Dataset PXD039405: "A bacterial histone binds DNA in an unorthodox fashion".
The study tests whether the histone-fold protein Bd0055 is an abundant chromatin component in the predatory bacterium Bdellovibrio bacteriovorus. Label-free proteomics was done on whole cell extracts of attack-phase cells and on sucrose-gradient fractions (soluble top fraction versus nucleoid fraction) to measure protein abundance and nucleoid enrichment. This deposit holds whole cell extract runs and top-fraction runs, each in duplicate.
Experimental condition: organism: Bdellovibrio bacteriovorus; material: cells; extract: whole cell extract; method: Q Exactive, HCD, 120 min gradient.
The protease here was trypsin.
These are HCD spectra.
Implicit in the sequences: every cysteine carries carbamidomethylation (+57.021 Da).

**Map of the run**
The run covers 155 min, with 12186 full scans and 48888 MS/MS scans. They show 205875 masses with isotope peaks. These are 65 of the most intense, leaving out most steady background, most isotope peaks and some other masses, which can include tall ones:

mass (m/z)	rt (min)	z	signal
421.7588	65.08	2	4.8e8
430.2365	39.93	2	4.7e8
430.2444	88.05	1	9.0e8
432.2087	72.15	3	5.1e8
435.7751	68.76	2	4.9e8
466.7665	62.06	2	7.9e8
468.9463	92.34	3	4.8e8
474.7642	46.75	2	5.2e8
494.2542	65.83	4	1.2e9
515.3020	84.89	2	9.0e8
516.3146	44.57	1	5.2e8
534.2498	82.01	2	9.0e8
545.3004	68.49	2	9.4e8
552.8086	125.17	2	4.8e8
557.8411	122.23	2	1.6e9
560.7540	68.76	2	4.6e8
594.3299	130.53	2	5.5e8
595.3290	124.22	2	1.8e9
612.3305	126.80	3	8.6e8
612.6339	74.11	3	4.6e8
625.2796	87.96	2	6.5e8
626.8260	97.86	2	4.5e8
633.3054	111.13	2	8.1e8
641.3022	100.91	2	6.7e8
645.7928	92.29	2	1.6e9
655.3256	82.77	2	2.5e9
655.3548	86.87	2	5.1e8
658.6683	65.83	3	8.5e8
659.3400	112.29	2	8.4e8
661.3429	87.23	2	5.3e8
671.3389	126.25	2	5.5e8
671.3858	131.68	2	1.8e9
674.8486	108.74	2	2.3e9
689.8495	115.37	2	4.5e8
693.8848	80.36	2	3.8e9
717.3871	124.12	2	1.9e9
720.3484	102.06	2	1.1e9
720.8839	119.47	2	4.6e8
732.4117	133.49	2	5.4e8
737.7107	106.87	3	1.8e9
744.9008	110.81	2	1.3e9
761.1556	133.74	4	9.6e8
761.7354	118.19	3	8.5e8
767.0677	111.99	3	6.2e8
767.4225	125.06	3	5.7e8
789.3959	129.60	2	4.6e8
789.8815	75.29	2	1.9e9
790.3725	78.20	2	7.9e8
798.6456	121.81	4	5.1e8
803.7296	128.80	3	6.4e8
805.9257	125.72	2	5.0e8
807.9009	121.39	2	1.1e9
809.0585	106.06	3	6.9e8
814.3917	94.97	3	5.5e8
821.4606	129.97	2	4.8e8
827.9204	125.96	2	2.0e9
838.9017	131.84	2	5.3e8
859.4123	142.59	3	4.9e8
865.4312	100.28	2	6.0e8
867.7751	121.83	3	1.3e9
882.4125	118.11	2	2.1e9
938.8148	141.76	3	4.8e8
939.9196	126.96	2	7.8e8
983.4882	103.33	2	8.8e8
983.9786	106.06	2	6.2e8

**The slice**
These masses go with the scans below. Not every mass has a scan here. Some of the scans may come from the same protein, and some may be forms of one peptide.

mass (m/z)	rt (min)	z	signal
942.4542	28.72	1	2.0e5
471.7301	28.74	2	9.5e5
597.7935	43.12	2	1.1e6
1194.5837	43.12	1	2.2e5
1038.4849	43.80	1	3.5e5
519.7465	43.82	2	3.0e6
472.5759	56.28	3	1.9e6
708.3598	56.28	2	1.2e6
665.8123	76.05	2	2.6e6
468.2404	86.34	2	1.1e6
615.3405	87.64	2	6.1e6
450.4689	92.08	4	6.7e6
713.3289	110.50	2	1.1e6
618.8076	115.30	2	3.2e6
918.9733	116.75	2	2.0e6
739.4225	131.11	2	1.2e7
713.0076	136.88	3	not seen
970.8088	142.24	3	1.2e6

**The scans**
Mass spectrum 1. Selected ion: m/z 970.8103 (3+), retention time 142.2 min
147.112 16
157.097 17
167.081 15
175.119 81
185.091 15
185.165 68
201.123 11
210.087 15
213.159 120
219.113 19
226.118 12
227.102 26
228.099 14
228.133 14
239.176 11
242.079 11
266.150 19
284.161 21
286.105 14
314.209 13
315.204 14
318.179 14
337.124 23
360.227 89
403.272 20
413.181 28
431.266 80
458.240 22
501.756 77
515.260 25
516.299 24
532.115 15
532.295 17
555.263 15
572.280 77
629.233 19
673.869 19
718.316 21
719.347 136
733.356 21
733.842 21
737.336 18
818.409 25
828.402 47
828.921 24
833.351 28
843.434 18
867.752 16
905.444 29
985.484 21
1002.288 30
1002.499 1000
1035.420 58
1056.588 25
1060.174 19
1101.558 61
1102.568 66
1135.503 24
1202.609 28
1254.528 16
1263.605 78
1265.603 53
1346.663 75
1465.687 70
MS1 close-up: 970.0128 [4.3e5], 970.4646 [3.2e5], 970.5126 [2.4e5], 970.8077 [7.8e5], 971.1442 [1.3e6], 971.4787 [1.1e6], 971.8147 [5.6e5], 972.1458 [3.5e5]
Proposed peptide: VLFAPEWGTFDMAVGSTVPSVFGGPADR
Conf.: 99%
Other contenders: none found
Source protein: Biopterin-dependent aromatic amino acid hydroxylase family profile domain-containing protein (Bd3537, Q6MHK4)
Labelled peaks:
1002.499	y10
719.347	y7
213.159	b2
360.227	b3
175.119	y1
431.266	b4
1263.605	b11
501.756	y10(2+)
572.280	y6
1346.663	y14
1465.687	b13
185.165	a2
1102.568	y11 13C
1101.558	y11
905.444	y9
413.181	internal-PEW
1202.609	y12
227.102	internal-PE
818.409	y8
515.260	y5
458.240	y4
284.161	internal-VPS
718.316	internal-PEWGTF
985.484	y10-NH3
403.272	a4
219.113	internal-FA
266.150	internal-VPS-H2O
843.434	b7
157.097	internal-VG
185.091	internal-PS
167.081	internal-PS-H2O
555.263	y6-NH3
228.133	internal-AVG
226.118	internal-GPA
201.123	internal-TV

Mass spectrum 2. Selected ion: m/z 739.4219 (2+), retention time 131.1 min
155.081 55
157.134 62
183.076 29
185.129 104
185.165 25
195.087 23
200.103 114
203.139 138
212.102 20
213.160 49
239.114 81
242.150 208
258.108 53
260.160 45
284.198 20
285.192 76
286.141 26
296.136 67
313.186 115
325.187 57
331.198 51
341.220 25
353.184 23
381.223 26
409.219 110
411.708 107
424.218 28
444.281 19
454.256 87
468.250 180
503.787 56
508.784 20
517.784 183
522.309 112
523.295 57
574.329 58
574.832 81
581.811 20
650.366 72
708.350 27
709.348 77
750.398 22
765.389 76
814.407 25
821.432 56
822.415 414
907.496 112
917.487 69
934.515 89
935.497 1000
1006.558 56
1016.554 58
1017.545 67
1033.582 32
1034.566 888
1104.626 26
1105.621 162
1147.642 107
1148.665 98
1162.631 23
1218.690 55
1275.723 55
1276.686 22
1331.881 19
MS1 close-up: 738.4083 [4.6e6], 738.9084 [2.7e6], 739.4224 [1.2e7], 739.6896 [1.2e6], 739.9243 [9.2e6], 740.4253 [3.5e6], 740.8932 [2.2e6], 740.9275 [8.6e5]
Proposed peptide: THGLIQDGLVLAGAL
Conf.: 99%
Other contenders: none found
Source protein: Biopterin-dependent aromatic amino acid hydroxylase family profile domain-containing protein (Bd3537, Q6MHK4)
Labelled peaks:
935.497	b9
1034.566	b10
822.415	b8
242.150	y3-H2O
517.784	b10(2+)
468.250	b9(2+)
203.139	y2
313.186	y4-H2O
200.103	internal-AGA
522.309	b5
907.496	a9
409.219	b4
1147.642	b11
411.708	b8(2+)
185.129	y2-H2O
574.832	b11(2+) 13C
239.114	b2
765.389	b7
650.366	b6
917.487	b9-H2O
296.136	b3
1017.545	b10-NH3
1016.554	b10-H2O
574.329	b11(2+)
1218.690	b12
1275.723	b13
331.198	y4
213.160	internal-LV
260.160	y3
381.223	a4
286.141	internal-DGL
185.165	internal-LV-CO
341.220	internal-VLAG
195.087	internal-HG
284.198	internal-GLI
508.784	b10-H2O(2+)
444.281	y5
Looks chimeric with: EAGLAVIIWSYPR [z=2] - b3 258.108, y5 708.350, y6 821.432, y7 934.515, y8 1033.582, y9 1104.626

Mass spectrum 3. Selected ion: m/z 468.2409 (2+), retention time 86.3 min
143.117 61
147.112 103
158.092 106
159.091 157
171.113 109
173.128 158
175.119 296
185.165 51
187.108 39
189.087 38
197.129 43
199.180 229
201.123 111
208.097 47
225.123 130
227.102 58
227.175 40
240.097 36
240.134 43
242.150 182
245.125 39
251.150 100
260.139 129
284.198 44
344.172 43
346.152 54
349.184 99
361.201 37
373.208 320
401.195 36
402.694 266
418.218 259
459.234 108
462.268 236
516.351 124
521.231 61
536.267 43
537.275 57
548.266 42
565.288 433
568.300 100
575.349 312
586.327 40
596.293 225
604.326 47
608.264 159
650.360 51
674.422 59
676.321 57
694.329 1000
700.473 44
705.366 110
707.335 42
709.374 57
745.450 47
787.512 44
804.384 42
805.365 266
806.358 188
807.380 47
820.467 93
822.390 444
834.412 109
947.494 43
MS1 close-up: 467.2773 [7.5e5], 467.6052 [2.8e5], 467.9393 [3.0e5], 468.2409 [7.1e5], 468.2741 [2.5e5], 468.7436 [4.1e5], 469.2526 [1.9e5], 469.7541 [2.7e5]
Proposed peptide: IQEFGWR
Conf.: 85%
Other contenders: LQEFGWR (prob. 10%)
Source protein: Biopterin-dependent aromatic amino acid hydroxylase family profile domain-containing protein (Bd3537, Q6MHK4)
Labelled peaks, assuming the first:
694.329	y5
822.390	y6
565.288	y4
175.119	y1
402.694	y6-H2O(2+)
805.365	y6-NH3
418.218	y3
242.150	b2
159.091	Imm-W
225.123	b2-NH3
459.234	precursor-H2O(2+)
158.092	y1-NH3
676.321	y5-H2O
344.172	y2-NH3
548.266	y4-NH3
804.384	y6-H2O
361.201	y2
401.195	y3-NH3

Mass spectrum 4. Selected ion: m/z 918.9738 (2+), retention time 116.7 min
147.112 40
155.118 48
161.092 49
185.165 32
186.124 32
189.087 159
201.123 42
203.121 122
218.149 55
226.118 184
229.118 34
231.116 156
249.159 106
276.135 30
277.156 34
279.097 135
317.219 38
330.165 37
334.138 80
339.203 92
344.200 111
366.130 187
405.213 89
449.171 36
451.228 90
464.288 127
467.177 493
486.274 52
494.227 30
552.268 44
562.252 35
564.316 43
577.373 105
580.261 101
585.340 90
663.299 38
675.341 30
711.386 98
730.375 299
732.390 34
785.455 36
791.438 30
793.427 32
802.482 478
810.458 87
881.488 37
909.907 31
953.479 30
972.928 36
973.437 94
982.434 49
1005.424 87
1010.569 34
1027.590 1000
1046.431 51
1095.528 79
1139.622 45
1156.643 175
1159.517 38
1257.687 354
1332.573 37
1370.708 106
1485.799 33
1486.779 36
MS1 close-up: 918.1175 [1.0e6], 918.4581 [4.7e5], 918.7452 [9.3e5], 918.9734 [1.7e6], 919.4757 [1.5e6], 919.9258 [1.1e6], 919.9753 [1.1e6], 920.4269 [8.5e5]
Proposed peptide: TSYDITEPQPQLFVAK
Conf.: 99%
Other contenders: none found
Source protein: Biopterin-dependent aromatic amino acid hydroxylase family profile domain-containing protein (Bd3537, Q6MHK4)
Labelled peaks:
1027.590	y9
467.177	b4
802.482	y7
1257.687	y11
366.130	internal-SYD
226.118	internal-PQ
1156.643	y10
189.087	b2
279.097	internal-YD
464.288	y4
577.373	y5
580.261	b5
711.386	internal-PQPQLF
339.203	internal-PQL
585.340	internal-PQLFV
451.228	internal-PQPQ
334.138	b3-H2O
218.149	y2
486.274	internal-PQLF
161.092	a2
1139.622	y10-NH3
552.268	a5
564.316	internal-PQPQL
201.123	y2-NH3
147.112	y1
317.219	y3
663.299	b6-H2O
330.165	internal-DIT
785.455	y7-NH3
449.171	b4-H2O
562.252	b5-H2O
1010.569	y9-NH3
229.118	internal-DI
1485.799	y13
Looks chimeric with: YIQFQIGNYM(+15.99)ATDMK [z=2] - b2 277.156, b3 405.213, y4 494.227, b6 793.427, y9 1046.431, y10 1159.517

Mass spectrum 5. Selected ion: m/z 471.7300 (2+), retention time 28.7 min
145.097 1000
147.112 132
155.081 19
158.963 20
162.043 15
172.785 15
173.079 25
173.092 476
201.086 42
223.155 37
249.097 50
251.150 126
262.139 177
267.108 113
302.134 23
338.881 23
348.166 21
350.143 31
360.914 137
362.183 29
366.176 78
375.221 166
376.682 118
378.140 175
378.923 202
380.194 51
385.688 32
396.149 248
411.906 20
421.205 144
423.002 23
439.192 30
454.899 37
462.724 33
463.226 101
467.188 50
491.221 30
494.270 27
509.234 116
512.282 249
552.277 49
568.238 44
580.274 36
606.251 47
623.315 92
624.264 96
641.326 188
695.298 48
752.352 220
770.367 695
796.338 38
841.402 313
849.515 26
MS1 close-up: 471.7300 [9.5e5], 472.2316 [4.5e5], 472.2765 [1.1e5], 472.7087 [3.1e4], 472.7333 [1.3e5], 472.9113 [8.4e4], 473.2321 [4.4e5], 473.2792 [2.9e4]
Proposed peptide: TAEEHLDK
Conf.: 99%
Other contenders: none found
Source protein: Biopterin-dependent aromatic amino acid hydroxylase family profile domain-containing protein (Bd3537, Q6MHK4)
Labelled peaks:
145.097	a2
770.367	y6
173.092	b2
841.402	y7
512.282	y4
396.149	internal-EEH
752.352	y6-H2O
641.326	y5
262.139	y2
378.140	internal-EEH-H2O
375.221	y3
421.205	y7(2+)
147.112	y1
251.150	internal-HL
376.682	y6-H2O(2+)
509.234	internal-EEHL
267.108	internal-EH
623.315	y5-H2O
366.176	internal-HLD
380.194	internal-EHL
249.097	internal-EH-H2O
467.188	internal-AEEH
568.238	b5
201.086	internal-AE
796.338	b7
223.155	internal-HL-CO
462.724	precursor-H2O(2+)
385.688	y6(2+)
362.183	internal-EHL-H2O
494.270	y4-H2O
302.134	b3
155.081	b2-H2O

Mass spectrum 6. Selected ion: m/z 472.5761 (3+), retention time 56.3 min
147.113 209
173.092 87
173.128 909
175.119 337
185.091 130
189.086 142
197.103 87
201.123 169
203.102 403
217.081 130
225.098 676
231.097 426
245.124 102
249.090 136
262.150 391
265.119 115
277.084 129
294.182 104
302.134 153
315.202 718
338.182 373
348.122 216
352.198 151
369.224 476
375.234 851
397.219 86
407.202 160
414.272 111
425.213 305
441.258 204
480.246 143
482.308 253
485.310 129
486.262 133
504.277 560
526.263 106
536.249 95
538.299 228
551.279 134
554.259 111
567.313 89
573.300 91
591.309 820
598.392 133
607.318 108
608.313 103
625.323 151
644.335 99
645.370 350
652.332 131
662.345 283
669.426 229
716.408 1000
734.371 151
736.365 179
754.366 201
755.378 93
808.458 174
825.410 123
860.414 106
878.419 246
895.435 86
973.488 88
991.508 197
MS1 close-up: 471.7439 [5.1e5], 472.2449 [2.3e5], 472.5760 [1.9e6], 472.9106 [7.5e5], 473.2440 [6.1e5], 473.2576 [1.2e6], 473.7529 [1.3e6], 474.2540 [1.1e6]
Proposed peptide: SISHISEASELSR
Conf.: 99%
Other contenders: none found
Source protein: Biopterin-dependent aromatic amino acid hydroxylase family profile domain-containing protein (Bd3537, Q6MHK4)
Labelled peaks:
173.128	a2
375.234	y3
591.309	y5
225.098	internal-SH
504.277	y4
262.150	y2
338.182	internal-ISH
175.119	y1
425.213	b4
662.345	y6
878.419	y8
538.299	b5
754.366	b7
991.508	y9
736.365	b7-H2O
201.123	b2
407.202	b4-H2O
189.086	internal-SE-CO
486.262	y4-H2O
217.081	internal-SE
825.410	b8
607.318	b6-H2O
860.414	y8-H2O
245.124	y2-NH3
644.335	y6-H2O
573.300	y5-H2O
973.488	y9-H2O
197.103	internal-SH-CO
397.219	a4

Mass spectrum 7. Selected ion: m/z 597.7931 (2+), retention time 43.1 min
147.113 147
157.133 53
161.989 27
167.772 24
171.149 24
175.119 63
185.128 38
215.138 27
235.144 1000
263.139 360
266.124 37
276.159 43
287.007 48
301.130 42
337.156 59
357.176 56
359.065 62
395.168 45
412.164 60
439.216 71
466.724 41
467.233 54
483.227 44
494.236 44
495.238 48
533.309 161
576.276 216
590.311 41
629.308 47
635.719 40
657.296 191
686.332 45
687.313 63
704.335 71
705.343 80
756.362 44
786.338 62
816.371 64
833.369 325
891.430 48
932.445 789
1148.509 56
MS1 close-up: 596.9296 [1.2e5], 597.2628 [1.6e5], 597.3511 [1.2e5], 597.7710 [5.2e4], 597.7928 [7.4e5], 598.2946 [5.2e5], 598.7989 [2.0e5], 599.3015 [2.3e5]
Proposed peptide: YVVEQHYEK
Conf.: 99%
Other contenders: none found
Source protein: Biopterin-dependent aromatic amino acid hydroxylase family profile domain-containing protein (Bd3537, Q6MHK4)
Labelled peaks:
235.144	a2
932.445	y7
263.139	b2
833.369	y6
576.276	y4
147.113	y1
439.216	y3
704.335	y5
687.313	y5-NH3
357.176	internal-VEQ
686.332	y5-H2O
395.168	internal-EQH
756.362	b6
494.236	internal-VEQH
276.159	y2
301.130	internal-HY
466.724	y7(2+)
266.124	internal-QH

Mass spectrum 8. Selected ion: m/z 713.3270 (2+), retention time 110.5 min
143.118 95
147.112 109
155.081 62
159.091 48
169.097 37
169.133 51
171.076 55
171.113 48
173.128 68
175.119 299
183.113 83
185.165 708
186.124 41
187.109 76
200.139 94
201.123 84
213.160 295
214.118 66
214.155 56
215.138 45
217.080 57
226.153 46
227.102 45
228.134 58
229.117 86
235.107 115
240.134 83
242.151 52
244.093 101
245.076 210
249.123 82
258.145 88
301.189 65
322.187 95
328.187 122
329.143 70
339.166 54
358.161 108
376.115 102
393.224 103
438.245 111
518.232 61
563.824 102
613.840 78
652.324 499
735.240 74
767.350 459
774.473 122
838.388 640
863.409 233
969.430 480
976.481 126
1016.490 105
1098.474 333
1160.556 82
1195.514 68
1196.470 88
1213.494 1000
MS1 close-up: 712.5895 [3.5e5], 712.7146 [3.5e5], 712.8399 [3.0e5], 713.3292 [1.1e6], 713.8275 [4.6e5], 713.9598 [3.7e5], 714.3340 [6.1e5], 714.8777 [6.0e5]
Proposed peptide: VLDEMADQMAFR
Conf.: 99%
Other contenders: none found
Source protein: Biopterin-dependent aromatic amino acid hydroxylase family profile domain-containing protein (Bd3537, Q6MHK4)
Labelled peaks:
1213.494	y10
185.165	a2
838.388	y7
652.324	y5
969.430	y8
767.350	y6
1098.474	y9
175.119	y1
213.160	b2
245.076	internal-DE
328.187	b3
358.161	internal-LDE
393.224	y3
376.115	internal-DEM
244.093	internal-DQ
322.187	y2
1196.470	y10-NH3
229.117	internal-LD
201.123	internal-LD-CO
217.080	internal-DE-CO

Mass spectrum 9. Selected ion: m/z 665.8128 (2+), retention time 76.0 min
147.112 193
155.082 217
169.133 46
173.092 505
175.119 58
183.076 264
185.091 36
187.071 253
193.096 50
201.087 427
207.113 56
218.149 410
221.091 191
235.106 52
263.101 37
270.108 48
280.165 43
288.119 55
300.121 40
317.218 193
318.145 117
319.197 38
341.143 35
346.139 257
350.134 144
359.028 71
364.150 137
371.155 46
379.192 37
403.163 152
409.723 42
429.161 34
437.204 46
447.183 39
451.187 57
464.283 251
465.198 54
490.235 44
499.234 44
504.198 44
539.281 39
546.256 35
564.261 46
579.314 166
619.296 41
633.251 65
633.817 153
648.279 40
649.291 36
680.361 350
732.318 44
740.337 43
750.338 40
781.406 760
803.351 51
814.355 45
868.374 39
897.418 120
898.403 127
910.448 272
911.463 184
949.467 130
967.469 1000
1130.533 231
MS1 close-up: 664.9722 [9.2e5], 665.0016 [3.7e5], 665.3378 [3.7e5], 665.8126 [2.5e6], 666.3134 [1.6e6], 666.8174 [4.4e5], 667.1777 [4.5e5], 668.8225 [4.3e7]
Proposed peptide: EAYGETTDFVAK
Conf.: 99%
Other contenders: none found
Source protein: Biopterin-dependent aromatic amino acid hydroxylase family profile domain-containing protein (Bd3537, Q6MHK4)
Labelled peaks:
967.469	y9
781.406	y7
173.092	a2
201.087	b2
218.149	y2
680.361	y6
910.448	y8
183.076	b2-H2O
346.139	b3-H2O
187.071	internal-GE
464.283	y4
1130.533	y10
147.112	y1
317.218	y3
221.091	internal-YG
579.314	y5
403.163	b4-H2O
350.134	internal-YGE
364.150	b3
949.467	y9-H2O
633.251	b6-H2O
207.113	internal-AY-CO
288.119	internal-GET
465.198	internal-TTDF
235.106	internal-AY
193.096	internal-YG-CO
270.108	internal-GET-H2O
263.101	internal-DF

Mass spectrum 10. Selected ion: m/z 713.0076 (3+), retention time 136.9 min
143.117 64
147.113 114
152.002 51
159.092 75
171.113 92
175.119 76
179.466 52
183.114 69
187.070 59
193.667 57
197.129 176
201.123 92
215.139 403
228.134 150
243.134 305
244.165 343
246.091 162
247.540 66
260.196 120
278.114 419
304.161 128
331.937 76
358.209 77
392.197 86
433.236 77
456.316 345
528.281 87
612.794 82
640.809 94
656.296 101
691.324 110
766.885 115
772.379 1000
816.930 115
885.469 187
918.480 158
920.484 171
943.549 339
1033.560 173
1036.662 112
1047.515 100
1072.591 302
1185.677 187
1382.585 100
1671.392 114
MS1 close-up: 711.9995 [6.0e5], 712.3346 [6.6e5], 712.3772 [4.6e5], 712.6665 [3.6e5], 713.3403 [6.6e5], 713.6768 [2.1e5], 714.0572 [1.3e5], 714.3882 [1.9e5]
Proposed peptide: MNWWTAEYGLIGELDNPK
Conf.: 90%
Other contenders: none found
Source protein: Biopterin-dependent aromatic amino acid hydroxylase family profile domain-containing protein (Bd3537, Q6MHK4)
Labelled peaks:
772.379	y7
244.165	y2
885.469	y8
246.091	b2
147.113	y1
358.209	y3
159.092	Imm-W

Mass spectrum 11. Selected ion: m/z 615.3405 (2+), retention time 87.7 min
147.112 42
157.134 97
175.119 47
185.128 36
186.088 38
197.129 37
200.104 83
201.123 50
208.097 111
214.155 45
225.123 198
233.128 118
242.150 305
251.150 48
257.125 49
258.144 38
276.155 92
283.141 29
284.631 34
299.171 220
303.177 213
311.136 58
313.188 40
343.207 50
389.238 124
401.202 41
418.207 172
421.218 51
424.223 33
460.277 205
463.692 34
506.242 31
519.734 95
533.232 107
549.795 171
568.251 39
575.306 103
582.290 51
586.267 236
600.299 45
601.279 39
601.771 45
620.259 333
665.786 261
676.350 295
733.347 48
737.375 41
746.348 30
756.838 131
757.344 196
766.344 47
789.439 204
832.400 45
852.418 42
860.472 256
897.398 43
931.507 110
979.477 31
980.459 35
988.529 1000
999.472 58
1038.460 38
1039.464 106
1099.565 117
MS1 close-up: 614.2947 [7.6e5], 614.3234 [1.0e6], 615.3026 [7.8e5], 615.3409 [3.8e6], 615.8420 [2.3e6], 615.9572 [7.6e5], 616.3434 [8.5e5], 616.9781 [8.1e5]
Proposed peptide: LQGAALTDALEK
Conf.: 99%
Other contenders: none found
Source protein: Biopterin-dependent aromatic amino acid hydroxylase family profile domain-containing protein (Bd3537, Q6MHK4)
Labelled peaks:
988.529	y10
242.150	b2
676.350	y6
860.472	y8
299.171	b3
460.277	y4
789.439	y7
225.123	b2-NH3
549.795	y11-H2O(2+)
389.238	y3
1099.565	y11-NH3
931.507	y9
575.306	y5
157.134	internal-AL-CO
276.155	y2
200.104	internal-GAA
257.125	internal-QGA
214.155	a2
147.112	y1
401.202	internal-ALTD
313.188	internal-GAAL
258.144	y2-H2O
186.088	internal-QG
185.128	internal-AL
424.223	b5-NH3

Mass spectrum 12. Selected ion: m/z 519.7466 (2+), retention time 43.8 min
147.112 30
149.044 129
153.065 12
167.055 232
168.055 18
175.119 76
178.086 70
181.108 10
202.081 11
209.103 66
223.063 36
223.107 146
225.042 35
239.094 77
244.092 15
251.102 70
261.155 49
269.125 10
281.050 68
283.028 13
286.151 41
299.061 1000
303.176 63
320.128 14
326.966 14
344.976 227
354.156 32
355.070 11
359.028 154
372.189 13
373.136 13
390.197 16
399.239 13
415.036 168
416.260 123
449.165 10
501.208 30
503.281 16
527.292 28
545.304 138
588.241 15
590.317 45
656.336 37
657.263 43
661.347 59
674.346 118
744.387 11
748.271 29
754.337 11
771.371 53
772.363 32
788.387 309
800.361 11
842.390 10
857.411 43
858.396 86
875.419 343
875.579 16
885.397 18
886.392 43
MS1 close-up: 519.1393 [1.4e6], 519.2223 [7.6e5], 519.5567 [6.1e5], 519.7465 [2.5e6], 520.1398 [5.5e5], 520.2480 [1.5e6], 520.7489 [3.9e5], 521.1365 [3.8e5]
Proposed peptide: YSNEELQR
Conf.: 99%
Other contenders: none found
Source protein: Biopterin-dependent aromatic amino acid hydroxylase family profile domain-containing protein (Bd3537, Q6MHK4)
Labelled peaks:
875.419	y7
788.387	y6
223.107	a2
545.304	y4
416.260	y3
674.346	y5
858.396	y7-NH3
175.119	y1
251.102	b2
303.176	y2
857.411	y7-H2O
286.151	y2-NH3
656.336	y5-H2O
527.292	y4-H2O
373.136	internal-NEE
399.239	y3-NH3

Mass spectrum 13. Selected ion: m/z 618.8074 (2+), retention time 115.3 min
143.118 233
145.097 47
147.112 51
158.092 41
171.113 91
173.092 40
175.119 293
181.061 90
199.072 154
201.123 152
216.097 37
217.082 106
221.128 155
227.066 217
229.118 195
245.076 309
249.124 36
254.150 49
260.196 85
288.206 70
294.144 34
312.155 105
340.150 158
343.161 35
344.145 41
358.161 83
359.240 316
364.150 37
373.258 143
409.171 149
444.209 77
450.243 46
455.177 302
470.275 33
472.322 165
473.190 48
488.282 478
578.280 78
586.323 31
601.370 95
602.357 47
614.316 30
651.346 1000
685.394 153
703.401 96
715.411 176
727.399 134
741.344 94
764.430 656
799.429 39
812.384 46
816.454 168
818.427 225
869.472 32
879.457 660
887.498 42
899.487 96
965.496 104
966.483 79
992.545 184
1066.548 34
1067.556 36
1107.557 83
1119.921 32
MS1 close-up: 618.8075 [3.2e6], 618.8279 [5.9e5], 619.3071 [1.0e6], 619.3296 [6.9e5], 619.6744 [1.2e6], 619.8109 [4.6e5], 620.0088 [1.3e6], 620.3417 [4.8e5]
Proposed peptide: EDLDLYEAIR
Conf.: 99%
Other contenders: none found
Source protein: Biopterin-dependent aromatic amino acid hydroxylase family profile domain-containing protein (Bd3537, Q6MHK4)
Labelled peaks:
651.346	y5
879.457	y7
764.430	y6
488.282	y4
359.240	y3
245.076	b2
455.177	b4-H2O
175.119	y1
227.066	b2-H2O
229.118	internal-DL
992.545	y8
340.150	b3-H2O
201.123	internal-DL-CO
217.082	a2
358.161	b3
1107.557	y9
288.206	y2
473.190	b4
344.145	internal-DLD
158.092	y1-NH3
364.150	internal-YEA
470.275	y4-H2O

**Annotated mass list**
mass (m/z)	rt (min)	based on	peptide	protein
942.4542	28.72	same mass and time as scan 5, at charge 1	TAEEHLDK	Biopterin-dependent aromatic amino acid hydroxylase family profile domain-containing protein (Q6MHK4)
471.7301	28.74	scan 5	TAEEHLDK	Biopterin-dependent aromatic amino acid hydroxylase family profile domain-containing protein (Q6MHK4)
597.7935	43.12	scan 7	YVVEQHYEK	Biopterin-dependent aromatic amino acid hydroxylase family profile domain-containing protein (Q6MHK4)
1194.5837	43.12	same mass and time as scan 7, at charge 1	YVVEQHYEK	Biopterin-dependent aromatic amino acid hydroxylase family profile domain-containing protein (Q6MHK4)
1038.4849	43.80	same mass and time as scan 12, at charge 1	YSNEELQR	Biopterin-dependent aromatic amino acid hydroxylase family profile domain-containing protein (Q6MHK4)
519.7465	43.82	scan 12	YSNEELQR	Biopterin-dependent aromatic amino acid hydroxylase family profile domain-containing protein (Q6MHK4)
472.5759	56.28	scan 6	SISHISEASELSR	Biopterin-dependent aromatic amino acid hydroxylase family profile domain-containing protein (Q6MHK4)
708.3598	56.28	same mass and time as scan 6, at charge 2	SISHISEASELSR	Biopterin-dependent aromatic amino acid hydroxylase family profile domain-containing protein (Q6MHK4)
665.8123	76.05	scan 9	EAYGETTDFVAK	Biopterin-dependent aromatic amino acid hydroxylase family profile domain-containing protein (Q6MHK4)
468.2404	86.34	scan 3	IQEFGWR	Biopterin-dependent aromatic amino acid hydroxylase family profile domain-containing protein (Q6MHK4)
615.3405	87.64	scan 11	LQGAALTDALEK	Biopterin-dependent aromatic amino acid hydroxylase family profile domain-containing protein (Q6MHK4)
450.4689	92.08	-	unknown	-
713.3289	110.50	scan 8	VLDEMADQMAFR	Biopterin-dependent aromatic amino acid hydroxylase family profile domain-containing protein (Q6MHK4)
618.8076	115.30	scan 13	EDLDLYEAIR	Biopterin-dependent aromatic amino acid hydroxylase family profile domain-containing protein (Q6MHK4)
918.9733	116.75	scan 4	TSYDITEPQPQLFVAK	Biopterin-dependent aromatic amino acid hydroxylase family profile domain-containing protein (Q6MHK4)
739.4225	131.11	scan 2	THGLIQDGLVLAGAL	Biopterin-dependent aromatic amino acid hydroxylase family profile domain-containing protein (Q6MHK4)
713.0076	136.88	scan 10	MNWWTAEYGLIGELDNPK	Biopterin-dependent aromatic amino acid hydroxylase family profile domain-containing protein (Q6MHK4)
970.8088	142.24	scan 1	VLFAPEWGTFDMAVGSTVPSVFGGPADR	Biopterin-dependent aromatic amino acid hydroxylase family profile domain-containing protein (Q6MHK4)

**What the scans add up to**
- Scans 1, 2, 3, 4, 5, 6, 7, 8, 9, 10, 11, 12 and 13: 13 peptides of Biopterin-dependent aromatic amino acid hydroxylase family profile domain-containing protein (Bd3537, Q6MHK4). These scans cover residues 13-21, 73-79, 156-165, 183-190, 194-224, 257-272, 280-291, 437-476, 483-490, 505-516 and 566-580 of its 580 residues.